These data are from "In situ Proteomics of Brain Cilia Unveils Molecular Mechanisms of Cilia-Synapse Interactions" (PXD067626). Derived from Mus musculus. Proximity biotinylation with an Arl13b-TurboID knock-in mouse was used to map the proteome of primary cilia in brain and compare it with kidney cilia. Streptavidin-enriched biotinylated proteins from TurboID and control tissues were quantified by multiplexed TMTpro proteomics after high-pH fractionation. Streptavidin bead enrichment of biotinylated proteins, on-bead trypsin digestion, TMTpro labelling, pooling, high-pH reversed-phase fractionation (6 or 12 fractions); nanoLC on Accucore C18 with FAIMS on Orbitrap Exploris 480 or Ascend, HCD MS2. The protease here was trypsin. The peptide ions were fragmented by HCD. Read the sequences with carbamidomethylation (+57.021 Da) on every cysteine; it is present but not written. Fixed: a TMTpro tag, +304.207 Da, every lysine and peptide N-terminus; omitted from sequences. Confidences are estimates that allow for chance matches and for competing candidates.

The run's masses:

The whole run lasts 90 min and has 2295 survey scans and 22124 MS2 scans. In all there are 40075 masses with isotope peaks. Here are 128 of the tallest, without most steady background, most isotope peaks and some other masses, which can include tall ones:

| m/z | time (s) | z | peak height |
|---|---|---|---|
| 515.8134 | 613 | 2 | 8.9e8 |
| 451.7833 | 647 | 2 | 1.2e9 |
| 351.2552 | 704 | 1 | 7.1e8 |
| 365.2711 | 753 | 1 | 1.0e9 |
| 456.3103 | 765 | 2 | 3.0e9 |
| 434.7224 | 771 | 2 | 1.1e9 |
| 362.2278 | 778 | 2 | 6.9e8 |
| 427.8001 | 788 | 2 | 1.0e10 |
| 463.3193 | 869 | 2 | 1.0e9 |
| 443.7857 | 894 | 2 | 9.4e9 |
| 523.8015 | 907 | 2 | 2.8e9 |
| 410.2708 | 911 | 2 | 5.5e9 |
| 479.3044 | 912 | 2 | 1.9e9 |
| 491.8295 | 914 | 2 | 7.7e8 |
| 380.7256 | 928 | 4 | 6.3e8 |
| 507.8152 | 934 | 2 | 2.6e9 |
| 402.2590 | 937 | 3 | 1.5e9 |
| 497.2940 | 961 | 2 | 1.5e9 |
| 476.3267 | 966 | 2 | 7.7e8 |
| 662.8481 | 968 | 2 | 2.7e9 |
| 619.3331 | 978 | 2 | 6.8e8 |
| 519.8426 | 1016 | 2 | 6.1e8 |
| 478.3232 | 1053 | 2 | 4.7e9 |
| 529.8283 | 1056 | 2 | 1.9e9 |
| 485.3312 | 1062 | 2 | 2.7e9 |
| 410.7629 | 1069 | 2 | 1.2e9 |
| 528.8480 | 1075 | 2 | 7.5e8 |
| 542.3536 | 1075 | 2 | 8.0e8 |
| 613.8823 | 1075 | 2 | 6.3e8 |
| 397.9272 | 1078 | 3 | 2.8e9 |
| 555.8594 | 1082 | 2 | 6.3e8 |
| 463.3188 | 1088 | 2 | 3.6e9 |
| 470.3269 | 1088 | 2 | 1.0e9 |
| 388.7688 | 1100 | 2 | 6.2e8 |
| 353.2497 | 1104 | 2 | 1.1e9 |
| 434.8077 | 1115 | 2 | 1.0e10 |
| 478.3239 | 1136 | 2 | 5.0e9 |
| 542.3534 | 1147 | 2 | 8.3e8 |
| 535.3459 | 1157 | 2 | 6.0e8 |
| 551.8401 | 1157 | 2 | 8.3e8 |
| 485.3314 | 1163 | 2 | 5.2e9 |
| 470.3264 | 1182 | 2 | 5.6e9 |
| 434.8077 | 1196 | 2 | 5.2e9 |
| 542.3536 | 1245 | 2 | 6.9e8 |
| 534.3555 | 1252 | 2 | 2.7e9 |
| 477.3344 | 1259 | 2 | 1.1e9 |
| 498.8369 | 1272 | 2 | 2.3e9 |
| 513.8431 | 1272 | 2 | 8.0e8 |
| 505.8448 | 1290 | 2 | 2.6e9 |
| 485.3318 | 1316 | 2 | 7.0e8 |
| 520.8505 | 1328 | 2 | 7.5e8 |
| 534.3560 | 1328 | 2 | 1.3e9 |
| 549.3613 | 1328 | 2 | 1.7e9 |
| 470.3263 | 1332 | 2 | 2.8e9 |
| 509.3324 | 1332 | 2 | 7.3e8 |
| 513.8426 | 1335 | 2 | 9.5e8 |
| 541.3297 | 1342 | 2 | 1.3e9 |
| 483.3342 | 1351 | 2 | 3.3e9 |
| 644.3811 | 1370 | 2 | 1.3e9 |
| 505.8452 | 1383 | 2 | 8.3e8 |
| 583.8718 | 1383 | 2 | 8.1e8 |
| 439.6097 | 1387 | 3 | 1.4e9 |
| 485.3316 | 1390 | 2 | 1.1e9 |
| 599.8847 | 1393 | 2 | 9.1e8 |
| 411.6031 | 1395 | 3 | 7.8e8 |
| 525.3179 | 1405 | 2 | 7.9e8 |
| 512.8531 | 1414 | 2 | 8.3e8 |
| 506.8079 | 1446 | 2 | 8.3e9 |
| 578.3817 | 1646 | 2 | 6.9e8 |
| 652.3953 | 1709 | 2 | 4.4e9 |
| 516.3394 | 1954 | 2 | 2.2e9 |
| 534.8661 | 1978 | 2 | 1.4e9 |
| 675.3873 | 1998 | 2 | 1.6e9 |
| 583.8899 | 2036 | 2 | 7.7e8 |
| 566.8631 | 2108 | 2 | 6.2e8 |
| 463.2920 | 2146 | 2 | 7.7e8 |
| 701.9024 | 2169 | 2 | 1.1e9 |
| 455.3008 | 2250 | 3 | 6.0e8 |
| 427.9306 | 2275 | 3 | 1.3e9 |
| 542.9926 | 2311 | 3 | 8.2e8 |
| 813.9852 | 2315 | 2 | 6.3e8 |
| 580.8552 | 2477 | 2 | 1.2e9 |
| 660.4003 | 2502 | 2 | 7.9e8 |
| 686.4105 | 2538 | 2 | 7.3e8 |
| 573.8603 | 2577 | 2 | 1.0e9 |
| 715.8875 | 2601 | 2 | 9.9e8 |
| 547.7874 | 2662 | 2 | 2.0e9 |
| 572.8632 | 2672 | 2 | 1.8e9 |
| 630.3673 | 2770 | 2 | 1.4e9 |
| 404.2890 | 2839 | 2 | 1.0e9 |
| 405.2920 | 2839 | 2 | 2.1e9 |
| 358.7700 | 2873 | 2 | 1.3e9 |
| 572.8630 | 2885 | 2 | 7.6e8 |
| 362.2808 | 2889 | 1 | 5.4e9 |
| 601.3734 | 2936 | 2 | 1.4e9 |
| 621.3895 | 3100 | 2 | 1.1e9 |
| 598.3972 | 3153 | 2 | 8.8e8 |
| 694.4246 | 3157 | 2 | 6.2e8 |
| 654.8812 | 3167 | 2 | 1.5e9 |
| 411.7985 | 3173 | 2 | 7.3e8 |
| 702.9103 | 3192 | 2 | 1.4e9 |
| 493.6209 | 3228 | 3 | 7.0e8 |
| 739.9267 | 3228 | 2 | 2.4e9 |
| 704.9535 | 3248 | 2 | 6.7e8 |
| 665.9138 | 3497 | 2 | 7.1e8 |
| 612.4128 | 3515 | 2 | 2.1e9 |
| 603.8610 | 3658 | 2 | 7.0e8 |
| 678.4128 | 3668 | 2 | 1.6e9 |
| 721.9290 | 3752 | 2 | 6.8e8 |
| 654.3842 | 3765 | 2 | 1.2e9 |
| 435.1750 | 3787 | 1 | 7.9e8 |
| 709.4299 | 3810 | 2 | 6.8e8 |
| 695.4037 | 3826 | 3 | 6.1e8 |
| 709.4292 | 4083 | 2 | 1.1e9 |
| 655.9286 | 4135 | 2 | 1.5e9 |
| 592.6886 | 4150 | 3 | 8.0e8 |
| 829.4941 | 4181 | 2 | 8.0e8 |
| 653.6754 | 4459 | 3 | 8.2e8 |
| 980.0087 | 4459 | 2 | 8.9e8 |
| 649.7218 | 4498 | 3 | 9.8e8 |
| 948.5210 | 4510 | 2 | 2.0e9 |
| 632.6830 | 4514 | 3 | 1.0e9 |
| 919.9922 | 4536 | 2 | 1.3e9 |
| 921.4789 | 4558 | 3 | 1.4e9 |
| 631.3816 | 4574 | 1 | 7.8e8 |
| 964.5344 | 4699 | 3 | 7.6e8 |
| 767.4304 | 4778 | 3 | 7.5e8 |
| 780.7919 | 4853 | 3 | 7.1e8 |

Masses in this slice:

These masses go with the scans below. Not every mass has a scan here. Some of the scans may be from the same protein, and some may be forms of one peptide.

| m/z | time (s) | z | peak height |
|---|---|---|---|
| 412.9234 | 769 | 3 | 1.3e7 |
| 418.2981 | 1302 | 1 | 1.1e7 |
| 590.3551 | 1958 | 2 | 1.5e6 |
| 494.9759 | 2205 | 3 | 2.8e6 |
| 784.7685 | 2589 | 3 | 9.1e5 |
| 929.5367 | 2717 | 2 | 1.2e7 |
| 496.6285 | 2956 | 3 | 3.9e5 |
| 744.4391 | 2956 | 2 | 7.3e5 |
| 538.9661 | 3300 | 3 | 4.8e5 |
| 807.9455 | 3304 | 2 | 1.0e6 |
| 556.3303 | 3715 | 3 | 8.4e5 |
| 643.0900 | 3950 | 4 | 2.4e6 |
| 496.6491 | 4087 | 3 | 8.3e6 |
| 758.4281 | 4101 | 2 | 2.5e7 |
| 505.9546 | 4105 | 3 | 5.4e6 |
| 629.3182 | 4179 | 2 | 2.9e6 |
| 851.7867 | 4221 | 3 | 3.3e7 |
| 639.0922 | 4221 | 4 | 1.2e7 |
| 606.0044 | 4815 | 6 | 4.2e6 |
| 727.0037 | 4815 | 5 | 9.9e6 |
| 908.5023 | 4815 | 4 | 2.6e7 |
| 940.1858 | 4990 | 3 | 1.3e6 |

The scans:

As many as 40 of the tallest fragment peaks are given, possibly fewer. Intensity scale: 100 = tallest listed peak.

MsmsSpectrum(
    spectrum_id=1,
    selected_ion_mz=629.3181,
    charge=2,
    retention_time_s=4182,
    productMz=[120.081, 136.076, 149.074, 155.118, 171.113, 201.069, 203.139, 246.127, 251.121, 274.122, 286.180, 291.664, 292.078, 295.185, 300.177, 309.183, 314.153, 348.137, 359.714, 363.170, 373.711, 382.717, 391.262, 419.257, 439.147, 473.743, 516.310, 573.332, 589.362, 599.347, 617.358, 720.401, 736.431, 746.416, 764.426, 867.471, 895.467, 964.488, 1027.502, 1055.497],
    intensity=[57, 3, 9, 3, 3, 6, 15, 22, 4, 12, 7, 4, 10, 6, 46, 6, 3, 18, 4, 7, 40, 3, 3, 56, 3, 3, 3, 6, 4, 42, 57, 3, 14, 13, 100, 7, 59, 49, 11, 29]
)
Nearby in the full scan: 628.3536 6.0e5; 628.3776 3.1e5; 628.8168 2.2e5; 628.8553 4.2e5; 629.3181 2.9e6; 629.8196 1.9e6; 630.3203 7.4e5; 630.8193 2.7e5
Call: NPTFMCLA, near certain, 99%
Source protein: AP-2 complex subunit alpha-1 (Ap2a1, P17426)
Labelled peaks: 120.081 [F immonium], 203.139 [y2], 246.127 [internal CL-CO], 274.122 [internal CL], 292.078 [internal MC], 363.170 [y3], 391.262 [a1], 419.257 [b1], 439.147 [internal FMC], 516.310 [b2], 589.362 [a3], 599.347 [b3-H2O], 617.358 [b3], 736.431 [a4], 746.416 [b4-H2O], 764.426 [b4], 867.471 [a5], 895.467 [b5], 1027.502 [a6], 1055.497 [b6]

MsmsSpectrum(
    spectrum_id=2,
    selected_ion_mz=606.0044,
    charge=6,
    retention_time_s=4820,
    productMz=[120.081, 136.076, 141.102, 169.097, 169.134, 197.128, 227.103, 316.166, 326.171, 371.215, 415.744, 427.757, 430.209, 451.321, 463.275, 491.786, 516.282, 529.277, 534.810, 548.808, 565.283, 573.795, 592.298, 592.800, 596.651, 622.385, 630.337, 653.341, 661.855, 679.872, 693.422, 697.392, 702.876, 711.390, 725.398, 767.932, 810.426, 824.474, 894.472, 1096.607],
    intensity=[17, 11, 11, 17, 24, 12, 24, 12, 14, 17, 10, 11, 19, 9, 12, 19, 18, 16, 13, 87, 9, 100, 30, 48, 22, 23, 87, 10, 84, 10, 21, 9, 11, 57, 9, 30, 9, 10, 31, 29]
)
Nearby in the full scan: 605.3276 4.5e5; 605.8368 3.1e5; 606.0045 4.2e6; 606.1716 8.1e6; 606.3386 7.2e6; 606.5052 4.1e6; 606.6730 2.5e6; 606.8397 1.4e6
Call: HIADLAGNPEVILPVPAFNVIN[Deamidated]GGSHAGNK, very likely, 95%
Source protein: Alpha-enolase (Eno1, P17182)
Labelled peaks: 120.081 [F immonium], 141.102 [internal PA-CO], 169.097 [internal PA], 169.134 [internal PV-CO], 197.128 [internal PV], 227.103 [internal PE], 316.166 [internal PAF], 326.171 [internal PEV], 371.215 [b4^2], 415.744 [y5^2], 427.757 [b5^2], 430.209 [internal PAFN], 451.321 [y1], 463.275 [b6^2], 491.786 [b7^2], 516.282 [y8^2], 529.277 [internal PAFNV], 548.808 [b8^2], 565.283 [y9-NH3^2], 573.795 [y9^2], 596.651 [y15^3], 622.385 [y3], 630.337 [y10^2], 653.341 [b10-NH3^2], 661.855 [b10^2], 679.872 [y11^2], 693.422 [y4], 702.876 [b11-NH3^2], 711.390 [b11^2], 767.932 [b12^2], 810.426 [y13^2], 824.474 [b13^2], 894.472 [y15^2], 1096.607 [b8]

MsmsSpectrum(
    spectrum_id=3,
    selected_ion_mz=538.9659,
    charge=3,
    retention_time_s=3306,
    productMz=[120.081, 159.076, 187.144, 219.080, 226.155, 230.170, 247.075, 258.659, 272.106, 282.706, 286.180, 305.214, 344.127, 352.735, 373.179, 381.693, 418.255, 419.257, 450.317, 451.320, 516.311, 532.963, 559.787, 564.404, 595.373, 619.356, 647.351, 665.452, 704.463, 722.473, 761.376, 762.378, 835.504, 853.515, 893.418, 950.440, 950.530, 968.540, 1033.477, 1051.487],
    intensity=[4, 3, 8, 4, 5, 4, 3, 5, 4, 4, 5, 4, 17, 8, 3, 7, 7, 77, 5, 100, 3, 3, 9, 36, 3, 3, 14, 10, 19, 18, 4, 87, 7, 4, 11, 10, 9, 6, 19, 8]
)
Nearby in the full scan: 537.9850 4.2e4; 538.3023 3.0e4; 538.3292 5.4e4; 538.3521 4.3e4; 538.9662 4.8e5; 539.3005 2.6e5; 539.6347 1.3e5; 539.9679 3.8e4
Call: NPMDMGTIK, near certain, 99%
Source protein: Bromodomain-containing protein 3 (Brd3, Q8K2F0)
Labelled peaks: 159.076 [internal GT], 219.080 [internal MD-CO], 247.075 [internal MD], 282.706 [y2^2], 305.214 [cleaved tag], 344.127 [internal PMD], 352.735 [y4-H2O^2], 418.255 [y5-H2O^2], 419.257 [b1], 451.320 [y1], 516.311 [b2], 532.963 [prec-H2O^3], 564.404 [y2], 619.356 [a3], 647.351 [b3], 665.452 [y3], 704.463 [y4-H2O], 722.473 [y4], 762.378 [b4], 835.504 [y5-H2O], 853.515 [y5], 893.418 [b5], 950.440 [b6], 950.530 [y6-H2O], 968.540 [y6], 1033.477 [b7-H2O], 1051.487 [b7]

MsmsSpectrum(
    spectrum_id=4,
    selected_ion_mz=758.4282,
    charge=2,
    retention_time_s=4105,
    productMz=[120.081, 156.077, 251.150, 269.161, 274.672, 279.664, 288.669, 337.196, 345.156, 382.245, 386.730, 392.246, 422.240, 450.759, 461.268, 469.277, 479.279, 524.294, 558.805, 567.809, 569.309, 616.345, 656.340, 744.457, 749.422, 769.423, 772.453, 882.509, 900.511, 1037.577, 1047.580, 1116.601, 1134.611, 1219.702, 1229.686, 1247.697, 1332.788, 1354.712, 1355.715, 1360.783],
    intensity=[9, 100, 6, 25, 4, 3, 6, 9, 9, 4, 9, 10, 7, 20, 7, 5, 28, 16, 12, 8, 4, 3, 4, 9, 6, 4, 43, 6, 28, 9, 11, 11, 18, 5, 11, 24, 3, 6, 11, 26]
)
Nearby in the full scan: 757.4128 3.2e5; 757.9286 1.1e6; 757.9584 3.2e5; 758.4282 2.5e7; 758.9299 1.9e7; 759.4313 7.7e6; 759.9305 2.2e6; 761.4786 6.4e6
Call: SSPPVQFSLLH, near certain, 99%
Source protein: AP-2 complex subunit alpha-1 (Ap2a1, P17426)
Labelled peaks: 120.081 [F immonium], 156.077 [y1], 251.150 [y2-H2O], 269.161 [y2], 382.245 [y3], 392.246 [b1], 422.240 [y7^2], 461.268 [b2-H2O], 469.277 [y4], 479.279 [b2], 569.309 [internal PPVQF], 616.345 [y5], 656.340 [internal PPVQFS], 744.457 [a5], 749.422 [prec-H2O^2], 772.453 [b5], 882.509 [b6-H2O], 900.511 [b6], 1037.577 [y9], 1047.580 [b7], 1116.601 [b8-H2O], 1134.611 [b8], 1219.702 [a9], 1229.686 [b9-H2O], 1247.697 [b9], 1332.788 [a10], 1360.783 [b10]

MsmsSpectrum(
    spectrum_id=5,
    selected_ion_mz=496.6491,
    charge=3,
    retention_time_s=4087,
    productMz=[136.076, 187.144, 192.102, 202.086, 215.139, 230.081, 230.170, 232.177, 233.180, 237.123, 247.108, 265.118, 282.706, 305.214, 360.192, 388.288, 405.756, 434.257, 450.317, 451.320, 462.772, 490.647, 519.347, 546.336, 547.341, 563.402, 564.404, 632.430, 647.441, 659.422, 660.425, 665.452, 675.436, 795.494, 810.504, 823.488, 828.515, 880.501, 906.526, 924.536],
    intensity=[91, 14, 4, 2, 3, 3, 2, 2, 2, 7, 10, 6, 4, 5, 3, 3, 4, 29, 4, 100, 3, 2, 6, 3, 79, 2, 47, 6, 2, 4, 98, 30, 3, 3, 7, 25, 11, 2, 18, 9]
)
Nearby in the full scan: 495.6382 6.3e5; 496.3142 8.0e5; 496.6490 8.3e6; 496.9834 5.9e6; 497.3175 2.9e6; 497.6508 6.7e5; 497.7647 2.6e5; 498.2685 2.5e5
Call: EIIYTLK, very likely, 95%
Source protein: Gamma-tubulin complex component 2 (Tubgcp2, Q921G8) (or a close relative)
Labelled peaks: 136.076 [Y immonium], 187.144 [internal TL-CO], 215.139 [internal TL], 237.123 [internal YT-CO], 247.108 [internal YT-H2O], 265.118 [internal YT], 282.706 [y2^2], 305.214 [cleaved tag], 405.756 [y4-H2O^2], 434.257 [b1], 451.320 [y1], 490.647 [prec-H2O^3], 519.347 [a2], 547.341 [b2], 564.404 [y2], 632.430 [a3], 647.441 [y3-H2O], 660.425 [b3], 665.452 [y3], 795.494 [a4], 810.504 [y4-H2O], 823.488 [b4], 828.515 [y4], 906.526 [b5-H2O], 924.536 [b5]

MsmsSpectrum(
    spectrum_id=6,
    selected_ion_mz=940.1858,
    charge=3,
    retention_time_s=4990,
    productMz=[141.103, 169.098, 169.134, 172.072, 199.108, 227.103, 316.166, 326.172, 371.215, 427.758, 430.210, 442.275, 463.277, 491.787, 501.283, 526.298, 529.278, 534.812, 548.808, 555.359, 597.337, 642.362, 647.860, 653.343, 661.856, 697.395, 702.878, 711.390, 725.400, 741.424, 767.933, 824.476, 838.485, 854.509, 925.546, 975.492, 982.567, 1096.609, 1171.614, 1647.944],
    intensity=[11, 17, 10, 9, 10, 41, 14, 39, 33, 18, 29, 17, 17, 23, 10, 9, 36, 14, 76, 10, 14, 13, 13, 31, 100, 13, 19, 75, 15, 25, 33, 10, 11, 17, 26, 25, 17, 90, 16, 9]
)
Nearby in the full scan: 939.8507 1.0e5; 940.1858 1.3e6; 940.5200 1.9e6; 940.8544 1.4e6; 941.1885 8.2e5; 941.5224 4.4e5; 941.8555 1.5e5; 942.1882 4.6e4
Relative to scan 2, this peptide measures about 812.45 Da lighter. Recurring here: scan 2's b6^2, b7^2, b8, b8^2, b10^2, b11^2, b12^2 and b13^2.
Call: HIADLAGNPEVILPVPAFNVINGGS, near certain, 99%
Source protein: Alpha-enolase (Eno1, P17182)
Labelled peaks: 141.103 [internal PA-CO], 169.098 [internal PA], 172.072 [internal GN], 199.108 [internal PE-CO], 227.103 [internal PE], 316.166 [internal PAF], 326.172 [internal PEV], 371.215 [b4^2], 427.758 [b5^2], 430.210 [internal PAFN], 442.275 [b1], 463.277 [b6^2], 491.787 [b7^2], 529.278 [internal PAFNV], 548.808 [b8^2], 555.359 [b2], 597.337 [b9^2], 642.362 [internal PAFNVI], 653.343 [b10-NH3^2], 661.856 [b10^2], 702.878 [b11-NH3^2], 711.390 [b11^2], 741.424 [b4], 767.933 [b12^2], 824.476 [b13^2], 854.509 [b5], 925.546 [b6], 975.492 [y10], 982.567 [b7], 1096.609 [b8], 1171.614 [y12], 1647.944 [b13]

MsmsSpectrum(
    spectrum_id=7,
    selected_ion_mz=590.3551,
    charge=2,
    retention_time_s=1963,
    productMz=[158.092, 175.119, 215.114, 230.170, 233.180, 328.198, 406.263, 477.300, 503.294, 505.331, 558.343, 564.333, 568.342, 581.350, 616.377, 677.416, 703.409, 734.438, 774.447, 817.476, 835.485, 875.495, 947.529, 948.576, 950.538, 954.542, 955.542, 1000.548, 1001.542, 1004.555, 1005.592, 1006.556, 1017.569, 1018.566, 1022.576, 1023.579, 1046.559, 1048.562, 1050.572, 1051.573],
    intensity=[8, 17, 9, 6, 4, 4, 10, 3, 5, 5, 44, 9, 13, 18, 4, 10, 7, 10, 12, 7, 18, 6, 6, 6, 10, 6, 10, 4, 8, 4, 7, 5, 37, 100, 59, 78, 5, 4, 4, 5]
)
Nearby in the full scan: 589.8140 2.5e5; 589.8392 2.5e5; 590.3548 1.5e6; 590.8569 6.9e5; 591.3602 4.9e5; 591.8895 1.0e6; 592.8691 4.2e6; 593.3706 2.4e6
Call: TASIGTLGR, near certain, 99%
Source protein: Neogenin (Neo1, P97798)
Labelled peaks: 158.092 [y1-NH3], 175.119 [y1], 215.114 [y2-NH3], 328.198 [y3-NH3], 406.263 [b1], 477.300 [b2], 503.294 [y5], 564.333 [b3], 581.350 [prec-H2O^2], 616.377 [y6], 677.416 [b4], 703.409 [y7], 734.438 [b5], 774.447 [y8], 817.476 [b6-H2O], 835.485 [b6], 948.576 [b7], 1005.592 [b8]

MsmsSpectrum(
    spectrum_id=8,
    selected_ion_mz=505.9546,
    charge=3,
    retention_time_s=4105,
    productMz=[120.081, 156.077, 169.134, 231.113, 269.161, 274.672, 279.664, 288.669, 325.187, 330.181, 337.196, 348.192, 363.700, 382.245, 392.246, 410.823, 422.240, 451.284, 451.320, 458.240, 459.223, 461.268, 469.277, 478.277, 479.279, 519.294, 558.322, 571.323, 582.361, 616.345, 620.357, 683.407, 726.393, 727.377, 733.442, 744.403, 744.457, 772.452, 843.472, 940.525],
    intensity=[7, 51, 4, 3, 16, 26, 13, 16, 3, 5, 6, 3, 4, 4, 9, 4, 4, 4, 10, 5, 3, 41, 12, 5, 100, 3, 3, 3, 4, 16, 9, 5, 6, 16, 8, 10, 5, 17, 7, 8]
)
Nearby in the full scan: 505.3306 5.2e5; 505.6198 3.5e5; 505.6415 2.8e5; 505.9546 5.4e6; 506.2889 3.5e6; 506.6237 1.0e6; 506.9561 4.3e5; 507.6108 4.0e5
Same neutral mass as scan 4, at another charge and at about the same time. Shared peaks include that scan's b2, b5, y1, y2, y3, y4, y5 and y7^2.
Call: SSPPVQFSLLH, near certain, 99%
Source protein: AP-2 complex subunit alpha-1 (Ap2a1, P17426)
Labelled peaks: 120.081 [F immonium], 156.077 [y1], 269.161 [y2], 325.187 [internal PVQ], 330.181 [internal FSL-H2O], 348.192 [internal FSL], 363.700 [y6-H2O^2], 382.245 [y3], 392.246 [b1], 422.240 [y7^2], 451.284 [a2], 461.268 [b2-H2O], 469.277 [y4], 479.279 [b2], 519.294 [y9^2], 558.322 [b3-H2O], 616.345 [y5], 726.393 [y6-H2O], 727.377 [y6-NH3], 744.403 [y6], 744.457 [a5], 772.452 [b5], 843.472 [y7], 940.525 [y8]

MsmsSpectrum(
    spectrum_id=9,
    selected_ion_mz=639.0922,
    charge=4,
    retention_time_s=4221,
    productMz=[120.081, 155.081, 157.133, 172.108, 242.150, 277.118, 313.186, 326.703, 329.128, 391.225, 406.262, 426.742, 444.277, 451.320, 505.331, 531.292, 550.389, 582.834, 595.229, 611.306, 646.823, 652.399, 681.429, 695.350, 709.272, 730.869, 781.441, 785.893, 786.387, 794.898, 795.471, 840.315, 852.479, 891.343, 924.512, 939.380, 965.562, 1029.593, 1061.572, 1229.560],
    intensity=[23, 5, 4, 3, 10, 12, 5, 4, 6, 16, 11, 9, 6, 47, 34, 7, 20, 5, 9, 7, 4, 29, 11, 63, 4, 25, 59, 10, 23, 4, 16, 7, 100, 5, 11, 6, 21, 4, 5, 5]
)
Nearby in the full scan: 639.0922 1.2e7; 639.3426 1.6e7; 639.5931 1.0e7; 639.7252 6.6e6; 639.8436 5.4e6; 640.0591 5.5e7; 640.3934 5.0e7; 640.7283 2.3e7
Call: TVFEALQAPACHENMVK, near certain, 99%
Source protein: AP-2 complex subunit alpha-1 (Ap2a1, P17426)
Labelled peaks: 120.081 [F immonium], 242.150 [internal LQ], 277.118 [internal FE], 313.186 [internal ALQ], 329.128 [internal PAC], 406.262 [b1], 451.320 [y1], 505.331 [b2], 531.292 [y6^2], 550.389 [y2], 595.229 [internal PACHE], 611.306 [y7^2], 646.823 [y8^2], 652.399 [b3], 681.429 [y3], 695.350 [y9^2], 709.272 [internal PACHEN], 730.869 [y10^2], 781.441 [b4], 785.893 [y11-H2O^2], 786.387 [y11-NH3^2], 794.898 [y11^2], 795.471 [y4], 852.479 [b5], 924.512 [y5], 965.562 [b6], 1061.572 [y6]

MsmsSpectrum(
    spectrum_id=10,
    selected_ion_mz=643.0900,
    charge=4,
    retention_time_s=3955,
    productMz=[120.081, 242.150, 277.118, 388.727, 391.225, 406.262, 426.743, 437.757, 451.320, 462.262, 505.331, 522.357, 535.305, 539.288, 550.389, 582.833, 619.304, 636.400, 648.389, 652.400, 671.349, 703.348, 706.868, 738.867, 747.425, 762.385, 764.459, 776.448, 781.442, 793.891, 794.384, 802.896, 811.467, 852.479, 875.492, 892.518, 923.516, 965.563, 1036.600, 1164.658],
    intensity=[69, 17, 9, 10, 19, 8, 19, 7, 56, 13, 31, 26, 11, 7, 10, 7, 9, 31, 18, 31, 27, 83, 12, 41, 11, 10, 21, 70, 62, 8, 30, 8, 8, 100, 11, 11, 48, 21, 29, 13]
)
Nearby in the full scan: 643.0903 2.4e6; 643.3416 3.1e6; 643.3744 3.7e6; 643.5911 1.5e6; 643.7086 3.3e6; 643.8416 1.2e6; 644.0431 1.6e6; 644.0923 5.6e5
Compared with scan 9, the neutral mass is about 15.99 Da heavier. Shared peaks include scan 9's b1, b2, b3, b4, b5, b6, y1 and y2. Moved by the same mass, divided by the ion's charge: scan 9's y4 to 811.467, y6^2 to 539.288, y7^2 to 619.304, y9^2 to 703.348, y10^2 to 738.867.
Call: TVFEALQAPACHENM[Oxidation]VK, near certain, 99%
Source protein: AP-2 complex subunit alpha-1 (Ap2a1, P17426)
Labelled peaks: 120.081 [F immonium], 242.150 [internal LQ], 277.118 [internal FE], 406.262 [b1], 451.320 [y1], 505.331 [b2], 539.288 [y6^2], 550.389 [y2], 619.304 [y7^2], 652.400 [b3], 671.349 [y9-CH4SO^2], 703.348 [y9^2], 706.868 [y10-CH4SO^2], 738.867 [y10^2], 781.442 [b4], 793.891 [y11-H2O^2], 794.384 [y11-NH3^2], 802.896 [y11^2], 811.467 [y4], 852.479 [b5], 965.563 [b6], 1164.658 [b8]

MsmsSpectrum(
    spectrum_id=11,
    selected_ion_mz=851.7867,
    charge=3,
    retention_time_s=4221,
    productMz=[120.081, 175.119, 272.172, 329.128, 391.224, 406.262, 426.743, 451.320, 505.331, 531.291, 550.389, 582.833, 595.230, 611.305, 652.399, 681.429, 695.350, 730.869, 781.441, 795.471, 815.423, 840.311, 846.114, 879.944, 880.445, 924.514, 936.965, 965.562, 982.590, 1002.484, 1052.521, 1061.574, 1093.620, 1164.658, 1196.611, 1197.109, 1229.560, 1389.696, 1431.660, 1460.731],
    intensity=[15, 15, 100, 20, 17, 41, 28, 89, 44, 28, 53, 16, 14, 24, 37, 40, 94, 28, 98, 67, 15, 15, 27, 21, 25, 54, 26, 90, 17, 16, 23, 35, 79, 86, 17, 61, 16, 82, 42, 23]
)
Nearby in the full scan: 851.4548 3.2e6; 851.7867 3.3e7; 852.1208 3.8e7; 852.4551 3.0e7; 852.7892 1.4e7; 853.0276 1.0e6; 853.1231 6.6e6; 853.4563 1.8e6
The same neutral mass as scan 9, at another charge and at about the same time. Recurring here: scan 9's y3, y4, y5, y6, y6^2, y7^2, y9^2 and y10^2.
Call: TVFEALQAPACHENMVK, near certain, 99%
Source protein: AP-2 complex subunit alpha-1 (Ap2a1, P17426)
Labelled peaks: 120.081 [F immonium], 329.128 [internal PAC], 406.262 [b1], 451.320 [y1], 505.331 [b2], 531.291 [y6^2], 550.389 [y2], 595.230 [internal PACHE], 611.305 [y7^2], 652.399 [b3], 681.429 [y3], 695.350 [y9^2], 730.869 [y10^2], 781.441 [b4], 795.471 [y4], 815.423 [b12^2], 846.114 [prec-NH3^3], 879.944 [b13^2], 880.445 [b13^2 iso1], 924.514 [y5], 936.965 [b14^2], 965.562 [b6], 1002.484 [b15^2], 1061.574 [y6], 1093.620 [b7], 1164.658 [b8], 1389.696 [y9], 1460.731 [y10]

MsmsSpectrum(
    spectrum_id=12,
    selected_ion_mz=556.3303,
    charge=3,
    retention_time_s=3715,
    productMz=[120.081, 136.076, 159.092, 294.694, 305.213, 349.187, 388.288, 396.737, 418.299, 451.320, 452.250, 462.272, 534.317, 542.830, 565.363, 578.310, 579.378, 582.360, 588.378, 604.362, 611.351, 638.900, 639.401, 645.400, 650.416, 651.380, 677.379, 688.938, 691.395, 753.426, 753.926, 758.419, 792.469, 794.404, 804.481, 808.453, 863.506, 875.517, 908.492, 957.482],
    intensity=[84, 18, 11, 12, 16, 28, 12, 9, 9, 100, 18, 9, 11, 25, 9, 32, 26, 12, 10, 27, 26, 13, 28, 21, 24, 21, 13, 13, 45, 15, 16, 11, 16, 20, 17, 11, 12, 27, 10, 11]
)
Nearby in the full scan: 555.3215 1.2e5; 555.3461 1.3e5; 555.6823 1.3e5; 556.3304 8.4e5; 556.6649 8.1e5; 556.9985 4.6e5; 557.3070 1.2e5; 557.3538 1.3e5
Call: ASDILAFGHK, near certain, 99%
Source protein: Transient receptor potential cation channel subfamily M member 3 (Trpm3, J9SQF3)
Labelled peaks: 120.081 [F immonium], 294.694 [y2^2], 305.213 [cleaved tag], 396.737 [y4^2], 451.320 [y1], 578.310 [b3], 588.378 [y2], 645.400 [y3], 691.395 [b4], 792.469 [y4], 804.481 [b5], 863.506 [y5], 875.517 [b6]

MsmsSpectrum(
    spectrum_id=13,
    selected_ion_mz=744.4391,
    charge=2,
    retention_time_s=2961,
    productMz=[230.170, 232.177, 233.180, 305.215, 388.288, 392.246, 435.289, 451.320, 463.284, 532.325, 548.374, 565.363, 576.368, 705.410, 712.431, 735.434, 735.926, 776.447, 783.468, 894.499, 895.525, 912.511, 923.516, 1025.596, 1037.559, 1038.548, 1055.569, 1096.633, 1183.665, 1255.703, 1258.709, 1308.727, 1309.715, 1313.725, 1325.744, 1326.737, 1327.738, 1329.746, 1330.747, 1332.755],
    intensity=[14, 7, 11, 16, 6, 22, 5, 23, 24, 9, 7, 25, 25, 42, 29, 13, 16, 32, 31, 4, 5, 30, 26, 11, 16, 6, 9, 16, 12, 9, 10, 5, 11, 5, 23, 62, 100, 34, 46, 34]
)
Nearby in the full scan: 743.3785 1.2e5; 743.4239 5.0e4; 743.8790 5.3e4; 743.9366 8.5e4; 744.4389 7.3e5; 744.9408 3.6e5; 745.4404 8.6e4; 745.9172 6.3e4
Call: SAIEAFNK, near certain, 99%
Source protein: Signal recognition particle subunit SRP68 (Srp68, Q8BMA6)
Labelled peaks: 305.215 [cleaved tag], 392.246 [b1], 435.289 [a2], 451.320 [y1], 463.284 [b2], 548.374 [a3], 565.363 [y2], 576.368 [b3], 705.410 [b4], 712.431 [y3], 735.434 [prec-H2O^2], 735.926 [prec-NH3^2], 776.447 [b5], 783.468 [y4], 894.499 [y5-H2O], 895.525 [a6], 912.511 [y5], 923.516 [b6], 1025.596 [y6], 1037.559 [b7], 1096.633 [y7]

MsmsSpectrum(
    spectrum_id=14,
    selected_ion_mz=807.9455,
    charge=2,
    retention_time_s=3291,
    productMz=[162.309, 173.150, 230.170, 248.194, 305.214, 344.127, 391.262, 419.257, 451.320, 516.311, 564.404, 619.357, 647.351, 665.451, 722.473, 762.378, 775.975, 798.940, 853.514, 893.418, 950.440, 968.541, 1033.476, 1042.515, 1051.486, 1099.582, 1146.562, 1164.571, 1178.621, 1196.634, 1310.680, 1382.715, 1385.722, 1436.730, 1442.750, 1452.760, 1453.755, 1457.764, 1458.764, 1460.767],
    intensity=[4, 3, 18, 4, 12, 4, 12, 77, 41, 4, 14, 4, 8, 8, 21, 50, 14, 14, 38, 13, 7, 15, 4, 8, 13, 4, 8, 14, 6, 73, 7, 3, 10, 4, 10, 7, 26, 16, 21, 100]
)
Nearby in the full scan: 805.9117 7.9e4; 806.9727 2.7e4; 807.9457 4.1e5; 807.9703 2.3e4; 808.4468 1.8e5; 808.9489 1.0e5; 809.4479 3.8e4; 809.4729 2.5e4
Same neutral mass as scan 3, in a different charge state and at about the same time. Recurring here: that scan's b6, b7, y1, y2, y3, y4, y5 and y6.
Call: NPMDMGTIK, near certain, 99%
Source protein: Bromodomain-containing protein 3 (Brd3, Q8K2F0)
Labelled peaks: 305.214 [cleaved tag], 344.127 [internal PMD], 391.262 [a1], 419.257 [b1], 451.320 [y1], 516.311 [b2], 564.404 [y2], 619.357 [a3], 647.351 [b3], 665.451 [y3], 722.473 [y4], 762.378 [b4], 798.940 [prec-H2O^2], 853.514 [y5], 893.418 [b5], 950.440 [b6], 968.541 [y6], 1033.476 [b7-H2O], 1051.486 [b7], 1099.582 [y7], 1146.562 [b8-H2O], 1164.571 [b8], 1178.621 [y8-H2O], 1196.634 [y8]

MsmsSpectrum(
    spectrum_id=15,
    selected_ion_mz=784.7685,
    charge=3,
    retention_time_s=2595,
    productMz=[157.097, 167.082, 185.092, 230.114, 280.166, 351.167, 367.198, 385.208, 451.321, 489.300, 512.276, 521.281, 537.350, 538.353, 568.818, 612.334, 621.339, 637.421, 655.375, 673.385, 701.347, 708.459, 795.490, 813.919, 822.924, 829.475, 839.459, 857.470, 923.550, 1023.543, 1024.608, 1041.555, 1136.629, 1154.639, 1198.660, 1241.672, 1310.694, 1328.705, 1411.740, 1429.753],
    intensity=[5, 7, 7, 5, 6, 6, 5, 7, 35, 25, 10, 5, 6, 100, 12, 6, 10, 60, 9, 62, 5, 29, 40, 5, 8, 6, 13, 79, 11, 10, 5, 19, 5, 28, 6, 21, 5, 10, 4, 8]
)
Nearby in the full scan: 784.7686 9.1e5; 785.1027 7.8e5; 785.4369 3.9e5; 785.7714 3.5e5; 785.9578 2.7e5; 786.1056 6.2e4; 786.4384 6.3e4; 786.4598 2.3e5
Call: PSPSPSPSLSSTQSAVSK, near certain, 99%
Source protein: NADH dehydrogenase [ubiquinone] iron-sulfur protein 7, mitochondrial (Ndufs7, Q9DC70)
Labelled peaks: 157.097 [internal SP-CO], 167.082 [internal SP-H2O], 185.092 [internal SP], 230.114 [internal TQ], 385.208 [internal SPSL], 451.321 [y1], 489.300 [b2], 538.353 [y2], 637.421 [y3], 655.375 [b4-H2O], 673.385 [b4], 708.459 [y4], 795.490 [y5], 829.475 [a6], 839.459 [b6-H2O], 857.470 [b6], 923.550 [y6], 1023.543 [b8-H2O], 1041.555 [b8], 1136.629 [b9-H2O], 1154.639 [b9], 1198.660 [y9], 1241.672 [b10], 1310.694 [b11-H2O], 1328.705 [b11], 1411.740 [b12-H2O], 1429.753 [b12]

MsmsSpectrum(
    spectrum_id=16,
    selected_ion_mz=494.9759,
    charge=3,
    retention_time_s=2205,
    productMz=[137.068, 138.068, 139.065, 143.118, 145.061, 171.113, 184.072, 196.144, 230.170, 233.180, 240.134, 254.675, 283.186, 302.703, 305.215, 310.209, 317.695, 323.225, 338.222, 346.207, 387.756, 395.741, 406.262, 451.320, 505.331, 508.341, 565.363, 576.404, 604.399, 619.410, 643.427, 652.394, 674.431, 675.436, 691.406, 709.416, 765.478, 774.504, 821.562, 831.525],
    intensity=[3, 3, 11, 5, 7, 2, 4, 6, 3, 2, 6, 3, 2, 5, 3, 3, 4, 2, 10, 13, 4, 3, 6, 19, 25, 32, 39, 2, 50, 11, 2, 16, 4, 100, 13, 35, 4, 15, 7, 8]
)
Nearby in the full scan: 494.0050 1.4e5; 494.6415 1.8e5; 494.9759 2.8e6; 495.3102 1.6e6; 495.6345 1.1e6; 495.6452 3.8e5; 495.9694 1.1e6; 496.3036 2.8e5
Call: TVVAVGSGGK, near certain, 99%
Source protein: 10 kDa heat shock protein, mitochondrial (Hspe1, Q64433)
Labelled peaks: 143.118 [internal VA-CO], 145.061 [internal GS], 171.113 [internal VA], 254.675 [y2^2], 283.186 [y3^2], 305.215 [cleaved tag], 317.695 [y4-H2O^2], 346.207 [y5-H2O^2], 395.741 [y6-H2O^2], 406.262 [b1], 451.320 [y1], 505.331 [b2], 508.341 [y2], 565.363 [y3], 576.404 [a3], 604.399 [b3], 652.394 [y4], 675.436 [b4], 691.406 [y5-H2O], 709.416 [y5], 774.504 [b5], 831.525 [b6]

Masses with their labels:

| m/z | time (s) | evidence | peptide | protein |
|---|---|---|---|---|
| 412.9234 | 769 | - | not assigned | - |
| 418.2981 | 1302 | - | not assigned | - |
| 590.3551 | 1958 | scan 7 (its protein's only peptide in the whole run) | TASIGTLGR | Neo1 (rests on one peptide) |
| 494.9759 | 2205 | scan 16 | TVVAVGSGGK | Hspe1 |
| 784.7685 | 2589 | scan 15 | PSPSPSPSLSSTQSAVSK | Ndufs7 |
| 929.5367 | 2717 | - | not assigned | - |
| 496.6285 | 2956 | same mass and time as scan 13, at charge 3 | SAIEAFNK | Srp68 |
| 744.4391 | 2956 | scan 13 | SAIEAFNK | Srp68 |
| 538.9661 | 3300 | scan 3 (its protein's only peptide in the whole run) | NPMDMGTIK | Brd3 (rests on one peptide) |
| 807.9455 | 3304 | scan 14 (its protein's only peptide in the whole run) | NPMDMGTIK | Brd3 (rests on one peptide) |
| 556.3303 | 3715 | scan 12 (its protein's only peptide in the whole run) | ASDILAFGHK | Trpm3 (rests on one peptide) |
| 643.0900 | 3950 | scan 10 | TVFEALQAPACHENM[Oxidation]VK | Ap2a1 |
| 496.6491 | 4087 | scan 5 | EIIYTLK | Tubgcp2 (or a close relative) |
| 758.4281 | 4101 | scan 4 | SSPPVQFSLLH | Ap2a1 |
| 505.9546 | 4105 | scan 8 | SSPPVQFSLLH | Ap2a1 |
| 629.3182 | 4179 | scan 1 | NPTFMCLA | Ap2a1 |
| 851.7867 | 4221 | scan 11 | TVFEALQAPACHENMVK | Ap2a1 |
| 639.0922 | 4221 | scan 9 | TVFEALQAPACHENMVK | Ap2a1 |
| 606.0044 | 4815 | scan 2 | HIADLAGNPEVILPVPAFNVIN[Deamidated]GGSHAGNK | Eno1 |
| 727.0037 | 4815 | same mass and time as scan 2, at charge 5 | HIADLAGNPEVILPVPAFNVIN[Deamidated]GGSHAGNK | Eno1 |
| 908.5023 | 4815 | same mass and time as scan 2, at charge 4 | HIADLAGNPEVILPVPAFNVIN[Deamidated]GGSHAGNK | Eno1 |
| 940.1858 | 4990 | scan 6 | HIADLAGNPEVILPVPAFNVINGGS | Eno1 |

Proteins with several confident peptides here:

- Scans 1, 4, 8, 9, 10 and 11: 3 peptides of AP-2 complex subunit alpha-1 (Ap2a1, P17426). These scans cover residues 124-131, 482-498 and 517-527 of its 977 residues.
- Scans 2 and 6: 2 peptides of Alpha-enolase (Eno1, P17182). These scans cover residues 133-162 of its 434 residues.